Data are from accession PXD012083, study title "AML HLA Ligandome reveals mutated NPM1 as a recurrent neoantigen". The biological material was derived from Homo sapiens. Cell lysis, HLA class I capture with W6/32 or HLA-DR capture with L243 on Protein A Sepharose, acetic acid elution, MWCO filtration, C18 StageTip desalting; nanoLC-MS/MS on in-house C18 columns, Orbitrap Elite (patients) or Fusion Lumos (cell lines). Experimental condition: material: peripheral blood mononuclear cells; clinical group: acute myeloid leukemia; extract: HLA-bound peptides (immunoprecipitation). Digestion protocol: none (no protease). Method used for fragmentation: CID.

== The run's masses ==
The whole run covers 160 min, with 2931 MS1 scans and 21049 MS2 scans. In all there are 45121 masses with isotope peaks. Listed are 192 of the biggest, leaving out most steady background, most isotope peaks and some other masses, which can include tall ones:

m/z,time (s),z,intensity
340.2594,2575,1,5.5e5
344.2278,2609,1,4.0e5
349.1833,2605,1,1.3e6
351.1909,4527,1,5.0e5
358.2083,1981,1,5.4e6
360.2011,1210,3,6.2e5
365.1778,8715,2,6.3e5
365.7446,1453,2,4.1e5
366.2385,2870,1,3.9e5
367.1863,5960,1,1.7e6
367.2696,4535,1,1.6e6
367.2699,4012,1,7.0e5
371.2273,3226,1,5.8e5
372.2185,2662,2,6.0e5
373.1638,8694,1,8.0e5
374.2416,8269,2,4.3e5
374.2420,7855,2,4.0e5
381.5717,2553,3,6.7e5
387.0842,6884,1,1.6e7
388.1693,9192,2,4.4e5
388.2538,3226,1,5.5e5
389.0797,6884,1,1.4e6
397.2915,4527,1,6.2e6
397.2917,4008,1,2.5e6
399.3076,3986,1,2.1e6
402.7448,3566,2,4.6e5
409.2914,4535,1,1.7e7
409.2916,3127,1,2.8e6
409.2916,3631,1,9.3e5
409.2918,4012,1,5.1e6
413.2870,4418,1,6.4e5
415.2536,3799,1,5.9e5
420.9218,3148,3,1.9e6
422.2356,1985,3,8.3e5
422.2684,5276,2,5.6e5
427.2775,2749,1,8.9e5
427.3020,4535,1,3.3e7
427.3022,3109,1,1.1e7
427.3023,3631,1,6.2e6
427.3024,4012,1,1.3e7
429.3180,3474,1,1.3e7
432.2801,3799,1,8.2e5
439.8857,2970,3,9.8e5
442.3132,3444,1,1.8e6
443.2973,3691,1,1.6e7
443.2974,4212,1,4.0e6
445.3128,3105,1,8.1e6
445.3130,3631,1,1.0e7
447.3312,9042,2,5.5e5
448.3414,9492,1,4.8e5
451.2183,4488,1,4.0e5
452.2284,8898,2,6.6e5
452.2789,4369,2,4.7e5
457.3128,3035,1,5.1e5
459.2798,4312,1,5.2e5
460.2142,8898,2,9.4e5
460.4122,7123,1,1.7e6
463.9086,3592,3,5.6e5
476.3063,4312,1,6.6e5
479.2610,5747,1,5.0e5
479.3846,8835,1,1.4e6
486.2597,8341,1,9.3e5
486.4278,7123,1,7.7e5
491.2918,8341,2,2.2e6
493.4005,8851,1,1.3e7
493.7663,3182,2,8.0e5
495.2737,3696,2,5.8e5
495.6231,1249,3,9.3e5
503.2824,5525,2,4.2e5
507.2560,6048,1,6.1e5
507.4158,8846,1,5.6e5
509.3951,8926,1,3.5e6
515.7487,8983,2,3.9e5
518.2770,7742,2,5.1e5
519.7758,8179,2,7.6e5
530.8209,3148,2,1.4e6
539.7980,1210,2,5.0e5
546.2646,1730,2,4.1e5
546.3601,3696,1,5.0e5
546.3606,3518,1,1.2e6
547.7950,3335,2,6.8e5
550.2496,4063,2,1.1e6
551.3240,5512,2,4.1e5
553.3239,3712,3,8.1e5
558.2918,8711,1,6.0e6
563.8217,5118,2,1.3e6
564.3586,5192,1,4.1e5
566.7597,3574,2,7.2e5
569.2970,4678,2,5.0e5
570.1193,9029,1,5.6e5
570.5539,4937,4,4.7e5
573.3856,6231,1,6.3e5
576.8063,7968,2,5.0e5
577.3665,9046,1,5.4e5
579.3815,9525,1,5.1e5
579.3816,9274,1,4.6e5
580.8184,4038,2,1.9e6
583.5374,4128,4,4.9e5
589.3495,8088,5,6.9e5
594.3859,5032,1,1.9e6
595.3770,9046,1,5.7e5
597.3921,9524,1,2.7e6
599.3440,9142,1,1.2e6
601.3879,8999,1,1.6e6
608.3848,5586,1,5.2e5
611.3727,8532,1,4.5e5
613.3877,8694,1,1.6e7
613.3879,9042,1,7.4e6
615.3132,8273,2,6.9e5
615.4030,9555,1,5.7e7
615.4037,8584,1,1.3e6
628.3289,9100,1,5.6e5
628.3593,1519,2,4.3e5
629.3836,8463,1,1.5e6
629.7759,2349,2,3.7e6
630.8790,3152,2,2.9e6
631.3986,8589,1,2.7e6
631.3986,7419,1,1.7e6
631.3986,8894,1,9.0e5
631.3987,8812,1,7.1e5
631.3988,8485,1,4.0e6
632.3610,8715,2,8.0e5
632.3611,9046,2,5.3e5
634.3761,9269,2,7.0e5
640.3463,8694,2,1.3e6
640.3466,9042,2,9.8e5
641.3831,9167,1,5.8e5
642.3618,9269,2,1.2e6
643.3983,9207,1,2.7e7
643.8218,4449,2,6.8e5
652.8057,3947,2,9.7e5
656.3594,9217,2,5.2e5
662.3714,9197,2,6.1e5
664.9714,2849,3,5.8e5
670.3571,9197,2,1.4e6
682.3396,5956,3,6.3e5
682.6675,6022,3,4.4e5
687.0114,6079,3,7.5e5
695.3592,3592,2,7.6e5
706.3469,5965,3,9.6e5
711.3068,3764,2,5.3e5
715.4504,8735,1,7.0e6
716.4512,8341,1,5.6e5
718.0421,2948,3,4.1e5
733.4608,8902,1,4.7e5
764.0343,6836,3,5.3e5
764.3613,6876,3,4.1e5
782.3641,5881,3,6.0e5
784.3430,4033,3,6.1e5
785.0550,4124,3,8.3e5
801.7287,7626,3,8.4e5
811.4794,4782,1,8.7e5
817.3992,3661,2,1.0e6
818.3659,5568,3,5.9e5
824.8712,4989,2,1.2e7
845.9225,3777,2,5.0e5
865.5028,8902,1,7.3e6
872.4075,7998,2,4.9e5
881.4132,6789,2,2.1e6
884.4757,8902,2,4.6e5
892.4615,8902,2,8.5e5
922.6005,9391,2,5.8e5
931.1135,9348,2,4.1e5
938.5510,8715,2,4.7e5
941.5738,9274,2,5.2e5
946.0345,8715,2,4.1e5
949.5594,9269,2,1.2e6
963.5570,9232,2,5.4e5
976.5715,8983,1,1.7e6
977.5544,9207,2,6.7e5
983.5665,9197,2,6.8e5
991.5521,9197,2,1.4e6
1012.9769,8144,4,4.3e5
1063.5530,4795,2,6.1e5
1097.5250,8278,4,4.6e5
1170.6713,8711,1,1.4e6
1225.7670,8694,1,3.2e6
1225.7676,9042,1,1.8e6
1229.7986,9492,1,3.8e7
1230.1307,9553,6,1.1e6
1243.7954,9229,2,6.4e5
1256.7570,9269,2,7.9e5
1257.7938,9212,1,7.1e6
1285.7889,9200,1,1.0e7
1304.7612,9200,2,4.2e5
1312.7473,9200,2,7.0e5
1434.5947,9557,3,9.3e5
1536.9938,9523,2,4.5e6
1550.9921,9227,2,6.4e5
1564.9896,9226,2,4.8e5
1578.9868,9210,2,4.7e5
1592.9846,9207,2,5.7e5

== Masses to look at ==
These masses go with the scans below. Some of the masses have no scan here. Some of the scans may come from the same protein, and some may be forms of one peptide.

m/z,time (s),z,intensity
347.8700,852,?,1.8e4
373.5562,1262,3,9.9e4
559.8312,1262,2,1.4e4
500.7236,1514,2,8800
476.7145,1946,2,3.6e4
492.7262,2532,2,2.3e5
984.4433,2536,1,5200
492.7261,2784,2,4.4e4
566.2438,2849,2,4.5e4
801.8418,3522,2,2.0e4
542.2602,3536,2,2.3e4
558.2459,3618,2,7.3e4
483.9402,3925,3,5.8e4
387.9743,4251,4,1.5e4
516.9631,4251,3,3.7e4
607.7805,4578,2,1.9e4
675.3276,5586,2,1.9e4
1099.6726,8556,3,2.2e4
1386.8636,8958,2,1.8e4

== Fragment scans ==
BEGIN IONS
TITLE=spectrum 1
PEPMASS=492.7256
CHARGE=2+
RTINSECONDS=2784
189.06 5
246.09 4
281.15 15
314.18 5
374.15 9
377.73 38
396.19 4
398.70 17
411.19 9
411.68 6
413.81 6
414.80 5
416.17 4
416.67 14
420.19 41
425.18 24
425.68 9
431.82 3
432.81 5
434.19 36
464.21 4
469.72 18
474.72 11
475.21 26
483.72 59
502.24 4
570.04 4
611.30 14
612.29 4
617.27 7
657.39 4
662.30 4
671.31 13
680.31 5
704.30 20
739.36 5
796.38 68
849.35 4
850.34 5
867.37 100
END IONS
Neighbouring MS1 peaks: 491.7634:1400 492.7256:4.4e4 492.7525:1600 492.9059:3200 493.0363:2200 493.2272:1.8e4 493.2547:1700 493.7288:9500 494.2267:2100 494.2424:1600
Peptide matches: {"GMGQKDSYV": "near certain, 99%"}
Identified fragments: b3 at 246.09 | y2 at 281.15 | internal GQK at 314.18 | b4 at 374.15 | y7^2 at 398.70 | b8-H2O^2 at 425.18 | b8-NH3^2 at 425.68 | b8^2 at 434.19 | y8^2 at 464.21 | p-H2O^2 at 483.72 | b5 at 502.24 | y5 at 611.30 | b6 at 617.27 | b7 at 704.30 | y6 at 739.36 | y7 at 796.38 | b8-H2O at 849.35 | b8-NH3 at 850.34 | b8 at 867.37

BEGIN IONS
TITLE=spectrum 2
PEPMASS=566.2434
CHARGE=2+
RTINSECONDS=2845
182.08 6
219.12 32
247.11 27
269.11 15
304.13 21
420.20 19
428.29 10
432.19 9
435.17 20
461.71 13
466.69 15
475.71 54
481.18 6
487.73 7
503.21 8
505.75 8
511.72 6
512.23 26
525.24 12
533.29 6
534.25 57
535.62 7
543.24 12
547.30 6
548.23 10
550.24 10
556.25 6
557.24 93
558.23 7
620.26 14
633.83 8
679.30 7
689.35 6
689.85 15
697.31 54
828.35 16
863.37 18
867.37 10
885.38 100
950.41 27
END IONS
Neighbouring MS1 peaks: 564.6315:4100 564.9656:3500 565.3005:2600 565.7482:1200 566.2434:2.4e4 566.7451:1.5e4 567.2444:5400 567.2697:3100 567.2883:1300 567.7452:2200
Peptide matches: {"M(+15.99)VGMGQKDSY": "near certain, 99%"}
Identified fragments: a2 at 219.12 | b2 at 247.11 | y2 at 269.11 | b3 at 304.13 | b8^2 at 432.19 | b4 at 435.17 | b9^2 at 475.71 | y4 at 512.23 | p-CH4SO^2 at 534.25 | b6-CH4SO at 556.25 | p-H2O^2 at 557.24 | b6 at 620.26 | y6-H2O at 679.30 | y6 at 697.31 | y7 at 828.35 | b8 at 863.37 | y8-H2O at 867.37 | y8 at 885.38 | b9 at 950.41

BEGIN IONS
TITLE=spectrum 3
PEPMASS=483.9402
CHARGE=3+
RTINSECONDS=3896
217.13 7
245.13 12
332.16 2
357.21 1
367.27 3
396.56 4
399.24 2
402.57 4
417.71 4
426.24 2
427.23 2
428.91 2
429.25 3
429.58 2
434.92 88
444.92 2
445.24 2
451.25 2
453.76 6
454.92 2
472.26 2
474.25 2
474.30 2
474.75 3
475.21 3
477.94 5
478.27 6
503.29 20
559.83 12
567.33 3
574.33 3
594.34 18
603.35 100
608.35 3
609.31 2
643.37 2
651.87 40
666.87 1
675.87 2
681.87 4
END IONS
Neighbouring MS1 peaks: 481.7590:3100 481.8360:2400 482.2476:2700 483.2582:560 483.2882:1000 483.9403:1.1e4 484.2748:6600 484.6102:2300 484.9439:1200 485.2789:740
Peptide matches: {"FPSIVGRPRHQGV": "near certain, 99%"}
Identified fragments: a2 at 217.13 | b2 at 245.13 | b3 at 332.16 | internal SIVG at 357.21 | y11^3 at 402.57 | y12^3 at 434.92 | b4 at 445.24 | y8^2 at 453.76 | p-H2O^3 at 477.94 | p-NH3^3 at 478.27 | y9^2 at 503.29 | y10^2 at 559.83 | b10^2 at 574.33 | y11-H2O^2 at 594.34 | y11^2 at 603.35 | y12^2 at 651.87 | b12^2 at 666.87

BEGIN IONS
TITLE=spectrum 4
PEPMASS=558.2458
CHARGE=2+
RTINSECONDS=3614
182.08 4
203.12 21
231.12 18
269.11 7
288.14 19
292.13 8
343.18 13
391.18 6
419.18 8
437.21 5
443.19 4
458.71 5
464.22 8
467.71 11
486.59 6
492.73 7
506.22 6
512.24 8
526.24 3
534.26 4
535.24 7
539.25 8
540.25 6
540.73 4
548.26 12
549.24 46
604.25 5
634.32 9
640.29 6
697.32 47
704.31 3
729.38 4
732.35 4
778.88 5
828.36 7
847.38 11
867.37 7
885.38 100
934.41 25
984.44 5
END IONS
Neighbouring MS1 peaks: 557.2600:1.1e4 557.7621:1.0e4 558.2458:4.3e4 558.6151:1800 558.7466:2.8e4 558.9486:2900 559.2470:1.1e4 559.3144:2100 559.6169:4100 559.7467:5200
Against scan 2, this peptide measures about 16.00 Da lighter. Shared peaks include that scan's y2, y4, y6, y7 and y8. Moved by the same mass: scan 2's b2 to 231.12, b3 to 288.14, b4 to 419.18, b6 to 604.25, b8 to 847.38.
Peptide matches: {"MVGMGQKDSY": "near certain, 99%"}
Identified fragments: a2 at 203.12 | b2 at 231.12 | y2 at 269.11 | b3 at 288.14 | a4 at 391.18 | b4 at 419.18 | y8^2 at 443.19 | b9-H2O^2 at 458.71 | b9^2 at 467.71 | y9^2 at 492.73 | y4 at 512.24 | p-H2O^2 at 549.24 | b6 at 604.25 | y5 at 640.29 | y6 at 697.32 | b7 at 732.35 | y7 at 828.36 | b8 at 847.38 | y8-H2O at 867.37 | y8 at 885.38 | b9 at 934.41 | y9 at 984.44

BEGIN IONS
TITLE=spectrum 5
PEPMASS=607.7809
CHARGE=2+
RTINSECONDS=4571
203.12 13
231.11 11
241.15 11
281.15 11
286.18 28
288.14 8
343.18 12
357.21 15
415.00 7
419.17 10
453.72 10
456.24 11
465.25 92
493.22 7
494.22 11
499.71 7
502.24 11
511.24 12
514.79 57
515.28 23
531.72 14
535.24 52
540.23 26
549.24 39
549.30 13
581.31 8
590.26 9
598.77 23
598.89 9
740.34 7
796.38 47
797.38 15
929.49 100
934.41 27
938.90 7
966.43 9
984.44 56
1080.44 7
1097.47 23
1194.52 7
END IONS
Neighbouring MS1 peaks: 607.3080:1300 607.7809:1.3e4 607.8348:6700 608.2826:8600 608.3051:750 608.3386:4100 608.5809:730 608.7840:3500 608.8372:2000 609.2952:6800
Against scan 4, this peptide measures about 99.07 Da heavier. Shared peaks include that scan's b2, b3, b4 and b9. Shifted by that mass: that scan's y6 to 796.38 (y7 here), y8 to 984.44 (y9 here).
Peptide matches: {"MVGMGQKDSYV": "near certain, 99%"}
Identified fragments: b2 at 231.11 | y2 at 281.15 | b3 at 288.14 | b4 at 419.17 | internal KDSY at 494.22 | b10-H2O^2 at 540.23 | b10^2 at 549.24 | p-H2O^2 at 598.77 | y7 at 796.38 | b9 at 934.41 | y9-H2O at 966.43 | y9 at 984.44 | b10-NH3 at 1080.44 | b10 at 1097.47

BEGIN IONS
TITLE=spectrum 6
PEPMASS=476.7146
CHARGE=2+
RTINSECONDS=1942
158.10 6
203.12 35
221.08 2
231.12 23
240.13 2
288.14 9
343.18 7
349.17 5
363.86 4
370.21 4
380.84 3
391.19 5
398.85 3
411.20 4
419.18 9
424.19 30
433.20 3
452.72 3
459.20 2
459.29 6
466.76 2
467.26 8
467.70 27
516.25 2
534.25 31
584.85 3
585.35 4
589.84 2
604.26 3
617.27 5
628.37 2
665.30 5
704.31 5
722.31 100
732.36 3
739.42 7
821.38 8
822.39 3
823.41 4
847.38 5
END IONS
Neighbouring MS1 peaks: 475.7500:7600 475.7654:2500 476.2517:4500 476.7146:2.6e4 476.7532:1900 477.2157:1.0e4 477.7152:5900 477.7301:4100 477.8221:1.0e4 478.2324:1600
Compared with scan 4, the neutral mass is about 163.06 Da lighter. Shared peaks include that scan's b2, b3, b4, b6, b7 and b8. Moved by the same mass: that scan's y4 to 349.17 (y3 here), y6 to 534.25 (y5 here), y7 to 665.30 (y6 here), y8 to 722.31 (y7 here), y9 to 821.38 (y8 here).
Peptide matches: {"MVGMGQKDS": "near certain, 99%"}
Identified fragments: a2 at 203.12 | y2 at 221.08 | b2 at 231.12 | b3 at 288.14 | y3 at 349.17 | y8^2 at 411.20 | b4 at 419.18 | b8^2 at 424.19 | p-H2O^2 at 467.70 | y5-H2O at 516.25 | y5 at 534.25 | b6 at 604.26 | y6 at 665.30 | y7-H2O at 704.31 | y7 at 722.31 | b7 at 732.36 | y8 at 821.38 | b8 at 847.38

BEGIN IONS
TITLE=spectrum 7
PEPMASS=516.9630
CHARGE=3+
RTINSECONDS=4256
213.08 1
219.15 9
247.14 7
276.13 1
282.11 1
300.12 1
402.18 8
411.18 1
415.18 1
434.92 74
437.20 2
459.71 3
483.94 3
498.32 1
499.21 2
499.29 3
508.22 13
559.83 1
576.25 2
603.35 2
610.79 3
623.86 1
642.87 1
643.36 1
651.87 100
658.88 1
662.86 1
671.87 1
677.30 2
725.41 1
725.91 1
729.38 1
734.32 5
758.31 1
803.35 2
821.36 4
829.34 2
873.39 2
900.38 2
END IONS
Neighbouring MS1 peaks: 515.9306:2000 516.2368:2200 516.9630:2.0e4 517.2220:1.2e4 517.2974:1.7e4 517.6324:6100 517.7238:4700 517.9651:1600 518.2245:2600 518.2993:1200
Against scan 3, this peptide measures about 99.07 Da heavier. The peaks in common include that scan's y10^2, y11^2, y12^2 and y12^3. Shifted by that mass, divided by the ion's charge: that scan's b10^2 to 623.86 (b11^2 here).
Peptide matches: {"VFPSIVGRPRHQGV": "very likely, 90%"}
Identified fragments: a2 at 219.15 | b2 at 247.14 | y12^3 at 434.92 | y13^3 at 483.94 | y10^2 at 559.83 | y11^2 at 603.35 | b11^2 at 623.86 | y12-H2O^2 at 642.87 | y12-NH3^2 at 643.36 | y12^2 at 651.87 | y13^2 at 725.41 | y13^2 13C at 725.91

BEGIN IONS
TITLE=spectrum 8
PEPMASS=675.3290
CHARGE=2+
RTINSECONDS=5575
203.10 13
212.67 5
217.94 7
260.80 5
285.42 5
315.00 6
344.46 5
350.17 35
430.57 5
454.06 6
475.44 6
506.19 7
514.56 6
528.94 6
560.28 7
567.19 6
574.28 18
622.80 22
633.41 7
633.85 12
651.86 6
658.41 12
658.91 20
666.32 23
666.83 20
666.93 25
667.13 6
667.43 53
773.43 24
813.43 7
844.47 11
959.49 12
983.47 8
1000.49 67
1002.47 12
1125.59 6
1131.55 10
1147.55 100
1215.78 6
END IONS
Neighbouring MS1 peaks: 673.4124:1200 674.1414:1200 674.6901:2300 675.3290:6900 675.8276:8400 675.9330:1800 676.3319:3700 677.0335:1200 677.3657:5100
Peptide matches: {"FAGDDAPRAVFPS": "near certain, 99%"}
Identified fragments: y2 at 203.10 | y3 at 350.17 | b5 at 506.19 | b11^2 at 574.28 | b12^2 at 622.80 | p-H2O^2 at 666.32 | y7 at 773.43 | y8 at 844.47 | y9 at 959.49 | b10-NH3 at 983.47 | b10 at 1000.49 | y11 at 1131.55 | b11 at 1147.55

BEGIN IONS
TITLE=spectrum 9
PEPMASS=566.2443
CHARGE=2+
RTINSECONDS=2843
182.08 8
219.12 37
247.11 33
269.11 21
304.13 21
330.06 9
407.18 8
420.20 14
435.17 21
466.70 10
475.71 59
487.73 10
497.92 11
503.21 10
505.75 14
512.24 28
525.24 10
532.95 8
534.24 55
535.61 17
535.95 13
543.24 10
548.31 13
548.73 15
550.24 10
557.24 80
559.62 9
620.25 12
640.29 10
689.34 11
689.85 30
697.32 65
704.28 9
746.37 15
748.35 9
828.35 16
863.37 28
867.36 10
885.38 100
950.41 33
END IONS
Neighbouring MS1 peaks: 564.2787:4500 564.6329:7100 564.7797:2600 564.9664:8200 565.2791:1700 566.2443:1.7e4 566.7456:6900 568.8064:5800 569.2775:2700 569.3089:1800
The same precursor as scan 2 and at about the same time. Recurring here: scan 2's b8, b9, b9^2, y2, y4, y6, y7 and y8.
Peptide matches: {"M(+15.99)VGMGQKDSY": "near certain, 99%"}
Identified fragments: a2 at 219.12 | b2 at 247.11 | y2 at 269.11 | b3 at 304.13 | a4 at 407.18 | b4 at 435.17 | b9-H2O^2 at 466.70 | b9^2 at 475.71 | y4 at 512.24 | p-CH4SO^2 at 534.24 | p-H2O^2 at 557.24 | b6 at 620.25 | y5 at 640.29 | y6 at 697.32 | b7 at 748.35 | y7 at 828.35 | b8 at 863.37 | y8-H2O at 867.36 | y8 at 885.38 | b9 at 950.41

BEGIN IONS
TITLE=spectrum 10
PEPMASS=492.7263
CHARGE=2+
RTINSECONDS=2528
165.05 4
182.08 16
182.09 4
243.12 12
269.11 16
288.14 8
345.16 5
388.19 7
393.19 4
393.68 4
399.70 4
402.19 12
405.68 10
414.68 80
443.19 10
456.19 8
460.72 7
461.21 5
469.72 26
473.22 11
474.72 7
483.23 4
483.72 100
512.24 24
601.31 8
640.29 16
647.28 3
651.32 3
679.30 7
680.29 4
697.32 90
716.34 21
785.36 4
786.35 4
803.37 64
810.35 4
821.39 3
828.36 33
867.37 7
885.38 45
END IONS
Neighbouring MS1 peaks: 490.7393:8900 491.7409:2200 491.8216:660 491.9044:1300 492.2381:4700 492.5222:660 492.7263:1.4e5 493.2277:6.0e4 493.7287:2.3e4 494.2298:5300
Relative to scan 4, this peptide measures about 131.04 Da lighter. Recurring here: that scan's y2, y4, y5, y6, y7, y8 and y8^2. Moved by the same mass: scan 4's b4 to 288.14 (b3 here), b6 to 473.22 (b5 here), b7 to 601.31 (b6 here), b8 to 716.34 (b7 here), b9 to 803.37 (b8 here).
Peptide matches: {"VGMGQKDSY": "near certain, 99%"}
Identified fragments: y2 at 269.11 | b3 at 288.14 | b4 at 345.16 | b8-H2O^2 at 393.19 | b8-NH3^2 at 393.68 | b8^2 at 402.19 | y7-H2O^2 at 405.68 | y7^2 at 414.68 | y8^2 at 443.19 | b5-NH3 at 456.19 | b5 at 473.22 | p-H2O^2 at 483.72 | y4 at 512.24 | b6 at 601.31 | y5 at 640.29 | y6-H2O at 679.30 | y6-NH3 at 680.29 | y6 at 697.32 | b7 at 716.34 | b8-H2O at 785.36 | b8 at 803.37 | y7-H2O at 810.35 | y7 at 828.36 | y8-H2O at 867.37 | y8 at 885.38

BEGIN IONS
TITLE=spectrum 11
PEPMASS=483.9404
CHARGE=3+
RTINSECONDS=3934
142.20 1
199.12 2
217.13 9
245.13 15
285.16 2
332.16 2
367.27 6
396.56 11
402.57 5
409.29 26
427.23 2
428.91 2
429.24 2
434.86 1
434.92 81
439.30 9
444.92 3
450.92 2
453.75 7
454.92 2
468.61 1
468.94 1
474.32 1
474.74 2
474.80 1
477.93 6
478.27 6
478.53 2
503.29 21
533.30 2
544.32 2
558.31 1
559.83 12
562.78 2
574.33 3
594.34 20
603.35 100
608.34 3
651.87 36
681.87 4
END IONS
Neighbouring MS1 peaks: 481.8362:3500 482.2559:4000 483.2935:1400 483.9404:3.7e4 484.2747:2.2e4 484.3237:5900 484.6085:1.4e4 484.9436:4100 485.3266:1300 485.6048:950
Same precursor as scan 3. Shared peaks include that scan's b10^2, y8^2, y9^2, y10^2, y11^2, y11^3, y12^2 and y12^3.
Peptide matches: {"FPSIVGRPRHQGV": "near certain, 99%"}
Identified fragments: a2 at 217.13 | b2 at 245.13 | y3-H2O at 285.16 | b3 at 332.16 | y11^3 at 402.57 | b4-H2O at 427.23 | y12^3 at 434.92 | y8^2 at 453.75 | p-H2O^3 at 477.93 | p-NH3^3 at 478.27 | y9^2 at 503.29 | b5 at 544.32 | y10^2 at 559.83 | b10^2 at 574.33 | y11-H2O^2 at 594.34 | y11^2 at 603.35 | y12^2 at 651.87

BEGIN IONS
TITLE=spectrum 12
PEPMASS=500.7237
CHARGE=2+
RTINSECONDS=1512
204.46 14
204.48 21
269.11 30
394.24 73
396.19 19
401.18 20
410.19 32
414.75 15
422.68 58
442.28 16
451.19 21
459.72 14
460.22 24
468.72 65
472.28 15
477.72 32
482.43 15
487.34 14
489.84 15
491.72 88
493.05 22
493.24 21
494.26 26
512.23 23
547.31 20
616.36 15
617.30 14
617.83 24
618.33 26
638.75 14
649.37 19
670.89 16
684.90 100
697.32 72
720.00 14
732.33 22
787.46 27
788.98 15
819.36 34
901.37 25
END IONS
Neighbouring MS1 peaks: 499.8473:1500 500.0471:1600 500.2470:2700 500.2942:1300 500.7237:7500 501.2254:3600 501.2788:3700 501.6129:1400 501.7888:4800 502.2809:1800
Against scan 10, this peptide measures about 15.99 Da heavier. Shared peaks include that scan's y2, y4 and y6. Shifted by that mass, divided by the ion's charge: scan 10's b6 to 617.30, b7 to 732.33, b8 to 819.36, b8^2 to 410.19, y7^2 to 422.68.
Peptide matches: {"VGM(+15.99)GQKDSY": "near certain, 99%"}
Identified fragments: y2 at 269.11 | b8-H2O^2 at 401.18 | b8^2 at 410.19 | y7^2 at 422.68 | y8^2 at 451.19 | p-CH4SO^2 at 468.72 | p-H2O^2 at 491.72 | y4 at 512.23 | b6 at 617.30 | y6 at 697.32 | b7 at 732.33 | b8 at 819.36 | y8 at 901.37

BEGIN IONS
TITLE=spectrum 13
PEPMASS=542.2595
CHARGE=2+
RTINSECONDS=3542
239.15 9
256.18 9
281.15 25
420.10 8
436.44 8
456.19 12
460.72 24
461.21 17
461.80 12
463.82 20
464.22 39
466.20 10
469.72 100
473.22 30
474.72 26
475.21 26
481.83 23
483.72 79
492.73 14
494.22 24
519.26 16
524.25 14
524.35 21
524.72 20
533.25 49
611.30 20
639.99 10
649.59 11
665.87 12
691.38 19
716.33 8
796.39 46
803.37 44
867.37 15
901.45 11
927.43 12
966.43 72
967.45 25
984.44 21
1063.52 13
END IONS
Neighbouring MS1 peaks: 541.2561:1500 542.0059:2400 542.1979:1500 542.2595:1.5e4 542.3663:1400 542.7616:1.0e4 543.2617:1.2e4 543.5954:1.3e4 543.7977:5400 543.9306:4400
Against scan 10, the neutral mass is about 99.07 Da heavier. Recurring here: that scan's b5, b7 and b8. Shifted by that mass, divided by the ion's charge: scan 10's y4 to 611.30 (y5 here), y6 to 796.39 (y7 here), y7 to 927.43 (y8 here), y7^2 to 464.22 (y8^2 here), y8 to 984.44 (y9 here).
Peptide matches: {"VGMGQKDSYV": "near certain, 99%"}
Identified fragments: y2 at 281.15 | b5-NH3 at 456.19 | y8^2 at 464.22 | b5 at 473.22 | b9-H2O^2 at 474.72 | b9-NH3^2 at 475.21 | b9^2 at 483.72 | y9^2 at 492.73 | internal KDSY at 494.22 | p-H2O^2 at 533.25 | y5 at 611.30 | b7 at 716.33 | y7 at 796.39 | b8 at 803.37 | y8 at 927.43 | b9 at 966.43 | y9 at 984.44

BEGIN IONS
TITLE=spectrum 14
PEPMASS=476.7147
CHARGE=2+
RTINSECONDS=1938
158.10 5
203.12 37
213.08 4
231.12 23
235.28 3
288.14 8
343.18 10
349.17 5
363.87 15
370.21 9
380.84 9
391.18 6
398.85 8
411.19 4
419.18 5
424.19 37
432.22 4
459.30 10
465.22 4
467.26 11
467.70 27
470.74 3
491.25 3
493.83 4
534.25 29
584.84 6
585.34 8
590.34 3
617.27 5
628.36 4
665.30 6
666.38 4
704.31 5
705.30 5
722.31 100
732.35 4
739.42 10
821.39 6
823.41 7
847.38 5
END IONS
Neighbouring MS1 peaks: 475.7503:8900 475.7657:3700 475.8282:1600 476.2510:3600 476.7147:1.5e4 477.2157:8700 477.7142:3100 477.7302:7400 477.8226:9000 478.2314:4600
Same precursor as scan 6 and at about the same time. Recurring here: that scan's b8, b8^2, y3, y5, y6, y7, y8 and y8^2.
Peptide matches: {"MVGMGQKDS": "near certain, 99%"}
Identified fragments: a2 at 203.12 | b2 at 231.12 | b3 at 288.14 | y3 at 349.17 | a4 at 391.18 | y8^2 at 411.19 | b4 at 419.18 | b8^2 at 424.19 | y5 at 534.25 | y6 at 665.30 | y7-H2O at 704.31 | y7 at 722.31 | b7 at 732.35 | y8 at 821.39 | b8 at 847.38

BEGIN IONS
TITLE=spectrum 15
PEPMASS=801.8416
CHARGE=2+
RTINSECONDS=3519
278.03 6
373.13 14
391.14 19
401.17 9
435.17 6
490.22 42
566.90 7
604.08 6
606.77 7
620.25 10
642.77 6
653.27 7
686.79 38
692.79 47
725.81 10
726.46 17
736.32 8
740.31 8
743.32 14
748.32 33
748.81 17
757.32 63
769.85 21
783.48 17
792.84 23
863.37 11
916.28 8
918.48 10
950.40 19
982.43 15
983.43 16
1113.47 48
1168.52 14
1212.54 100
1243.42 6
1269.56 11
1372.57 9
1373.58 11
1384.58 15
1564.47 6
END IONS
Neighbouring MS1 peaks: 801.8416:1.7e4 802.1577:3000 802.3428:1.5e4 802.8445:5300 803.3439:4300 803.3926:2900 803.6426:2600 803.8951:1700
Compared with scan 9, this peptide measures about 471.19 Da heavier. Recurring here: that scan's b4, b6, b8 and b9. Shifted by that mass: that scan's y2 to 740.31 (y7 here), y4 to 983.43 (y9 here), y6 to 1168.52 (y11 here).
Peptide matches: {"MVGM(+15.99)GQKDSYVGDEA": "near certain, 99%"}
Identified fragments: y4-H2O at 373.13 | y4 at 391.14 | internal VGDE at 401.17 | b4 at 435.17 | y5 at 490.22 | b11^2 at 606.77 | b6 at 620.25 | y6 at 653.27 | y13^2 at 686.79 | b13^2 at 692.79 | y14^2 at 736.32 | y7 at 740.31 | b14-H2O^2 at 748.32 | b14-NH3^2 at 748.81 | b14^2 at 757.32 | p-H2O^2 at 792.84 | b8 at 863.37 | b9 at 950.40 | y9 at 983.43 | b10 at 1113.47 | y11 at 1168.52 | b11 at 1212.54 | b12 at 1269.56 | y13 at 1372.57 | y13 13C at 1373.58 | b13 at 1384.58

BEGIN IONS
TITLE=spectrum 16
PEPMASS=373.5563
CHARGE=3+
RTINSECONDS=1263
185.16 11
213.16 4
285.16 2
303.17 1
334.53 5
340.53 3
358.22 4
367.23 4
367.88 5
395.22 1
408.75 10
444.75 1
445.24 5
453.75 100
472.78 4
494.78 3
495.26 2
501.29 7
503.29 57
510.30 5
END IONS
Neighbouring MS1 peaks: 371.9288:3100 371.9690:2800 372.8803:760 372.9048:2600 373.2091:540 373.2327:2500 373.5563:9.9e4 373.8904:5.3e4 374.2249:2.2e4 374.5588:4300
Against scan 3, the neutral mass is about 331.15 Da lighter. Recurring here: scan 3's y8^2 and y9^2. Moved by the same mass, divided by the ion's charge: scan 3's b10^2 to 408.75 (b7^2 here), b12^2 to 501.29 (b9^2 here).
Peptide matches: {"IVGRPRHQGV": "near certain, 99%"}
Identified fragments: a2 at 185.16 | b2 at 213.16 | y3-H2O at 285.16 | y3 at 303.17 | p-NH3^3 at 367.88 | b7^2 at 408.75 | y8-NH3^2 at 445.24 | y8^2 at 453.75 | b8^2 at 472.78 | y9-NH3^2 at 494.78 | b9^2 at 501.29 | y9^2 at 503.29

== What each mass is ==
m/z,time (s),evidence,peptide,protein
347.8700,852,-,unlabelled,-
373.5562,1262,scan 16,IVGRPRHQGV,ACTB (or a close relative)
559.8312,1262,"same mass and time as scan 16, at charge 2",IVGRPRHQGV,ACTB (or a close relative)
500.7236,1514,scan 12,VGM(+15.99)GQKDSY,ACTB (or a close relative)
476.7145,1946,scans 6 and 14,MVGMGQKDS,ACTB (or a close relative)
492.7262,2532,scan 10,VGMGQKDSY,ACTB (or a close relative)
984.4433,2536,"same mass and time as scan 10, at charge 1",VGMGQKDSY,ACTB (or a close relative)
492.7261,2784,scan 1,GMGQKDSYV,ACTB (or a close relative)
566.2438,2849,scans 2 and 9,M(+15.99)VGMGQKDSY,ACTB (or a close relative)
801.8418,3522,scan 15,MVGM(+15.99)GQKDSYVGDEA,ACTB (or a close relative)
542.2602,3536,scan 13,VGMGQKDSYV,ACTB (or a close relative)
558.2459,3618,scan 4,MVGMGQKDSY,ACTB (or a close relative)
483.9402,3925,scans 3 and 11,FPSIVGRPRHQGV,ACTB (or a close relative)
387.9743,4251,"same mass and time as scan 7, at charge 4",VFPSIVGRPRHQGV,ACTB (or a close relative)
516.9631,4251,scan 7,VFPSIVGRPRHQGV,ACTB (or a close relative)
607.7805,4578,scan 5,MVGMGQKDSYV,ACTB (or a close relative)
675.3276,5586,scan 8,FAGDDAPRAVFPS,ACTB (or a close relative)
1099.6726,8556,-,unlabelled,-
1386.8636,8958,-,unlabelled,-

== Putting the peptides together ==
- Scans 1, 2, 3, 4, 5, 6, 7, 8, 9, 10, 11, 12, 13, 14, 15 and 16: 11 peptides of Actin, cytoplasmic 1 (ACTB, P60709). These scans cover residues 21-58 of its 375 residues. Each could also come from a close relative.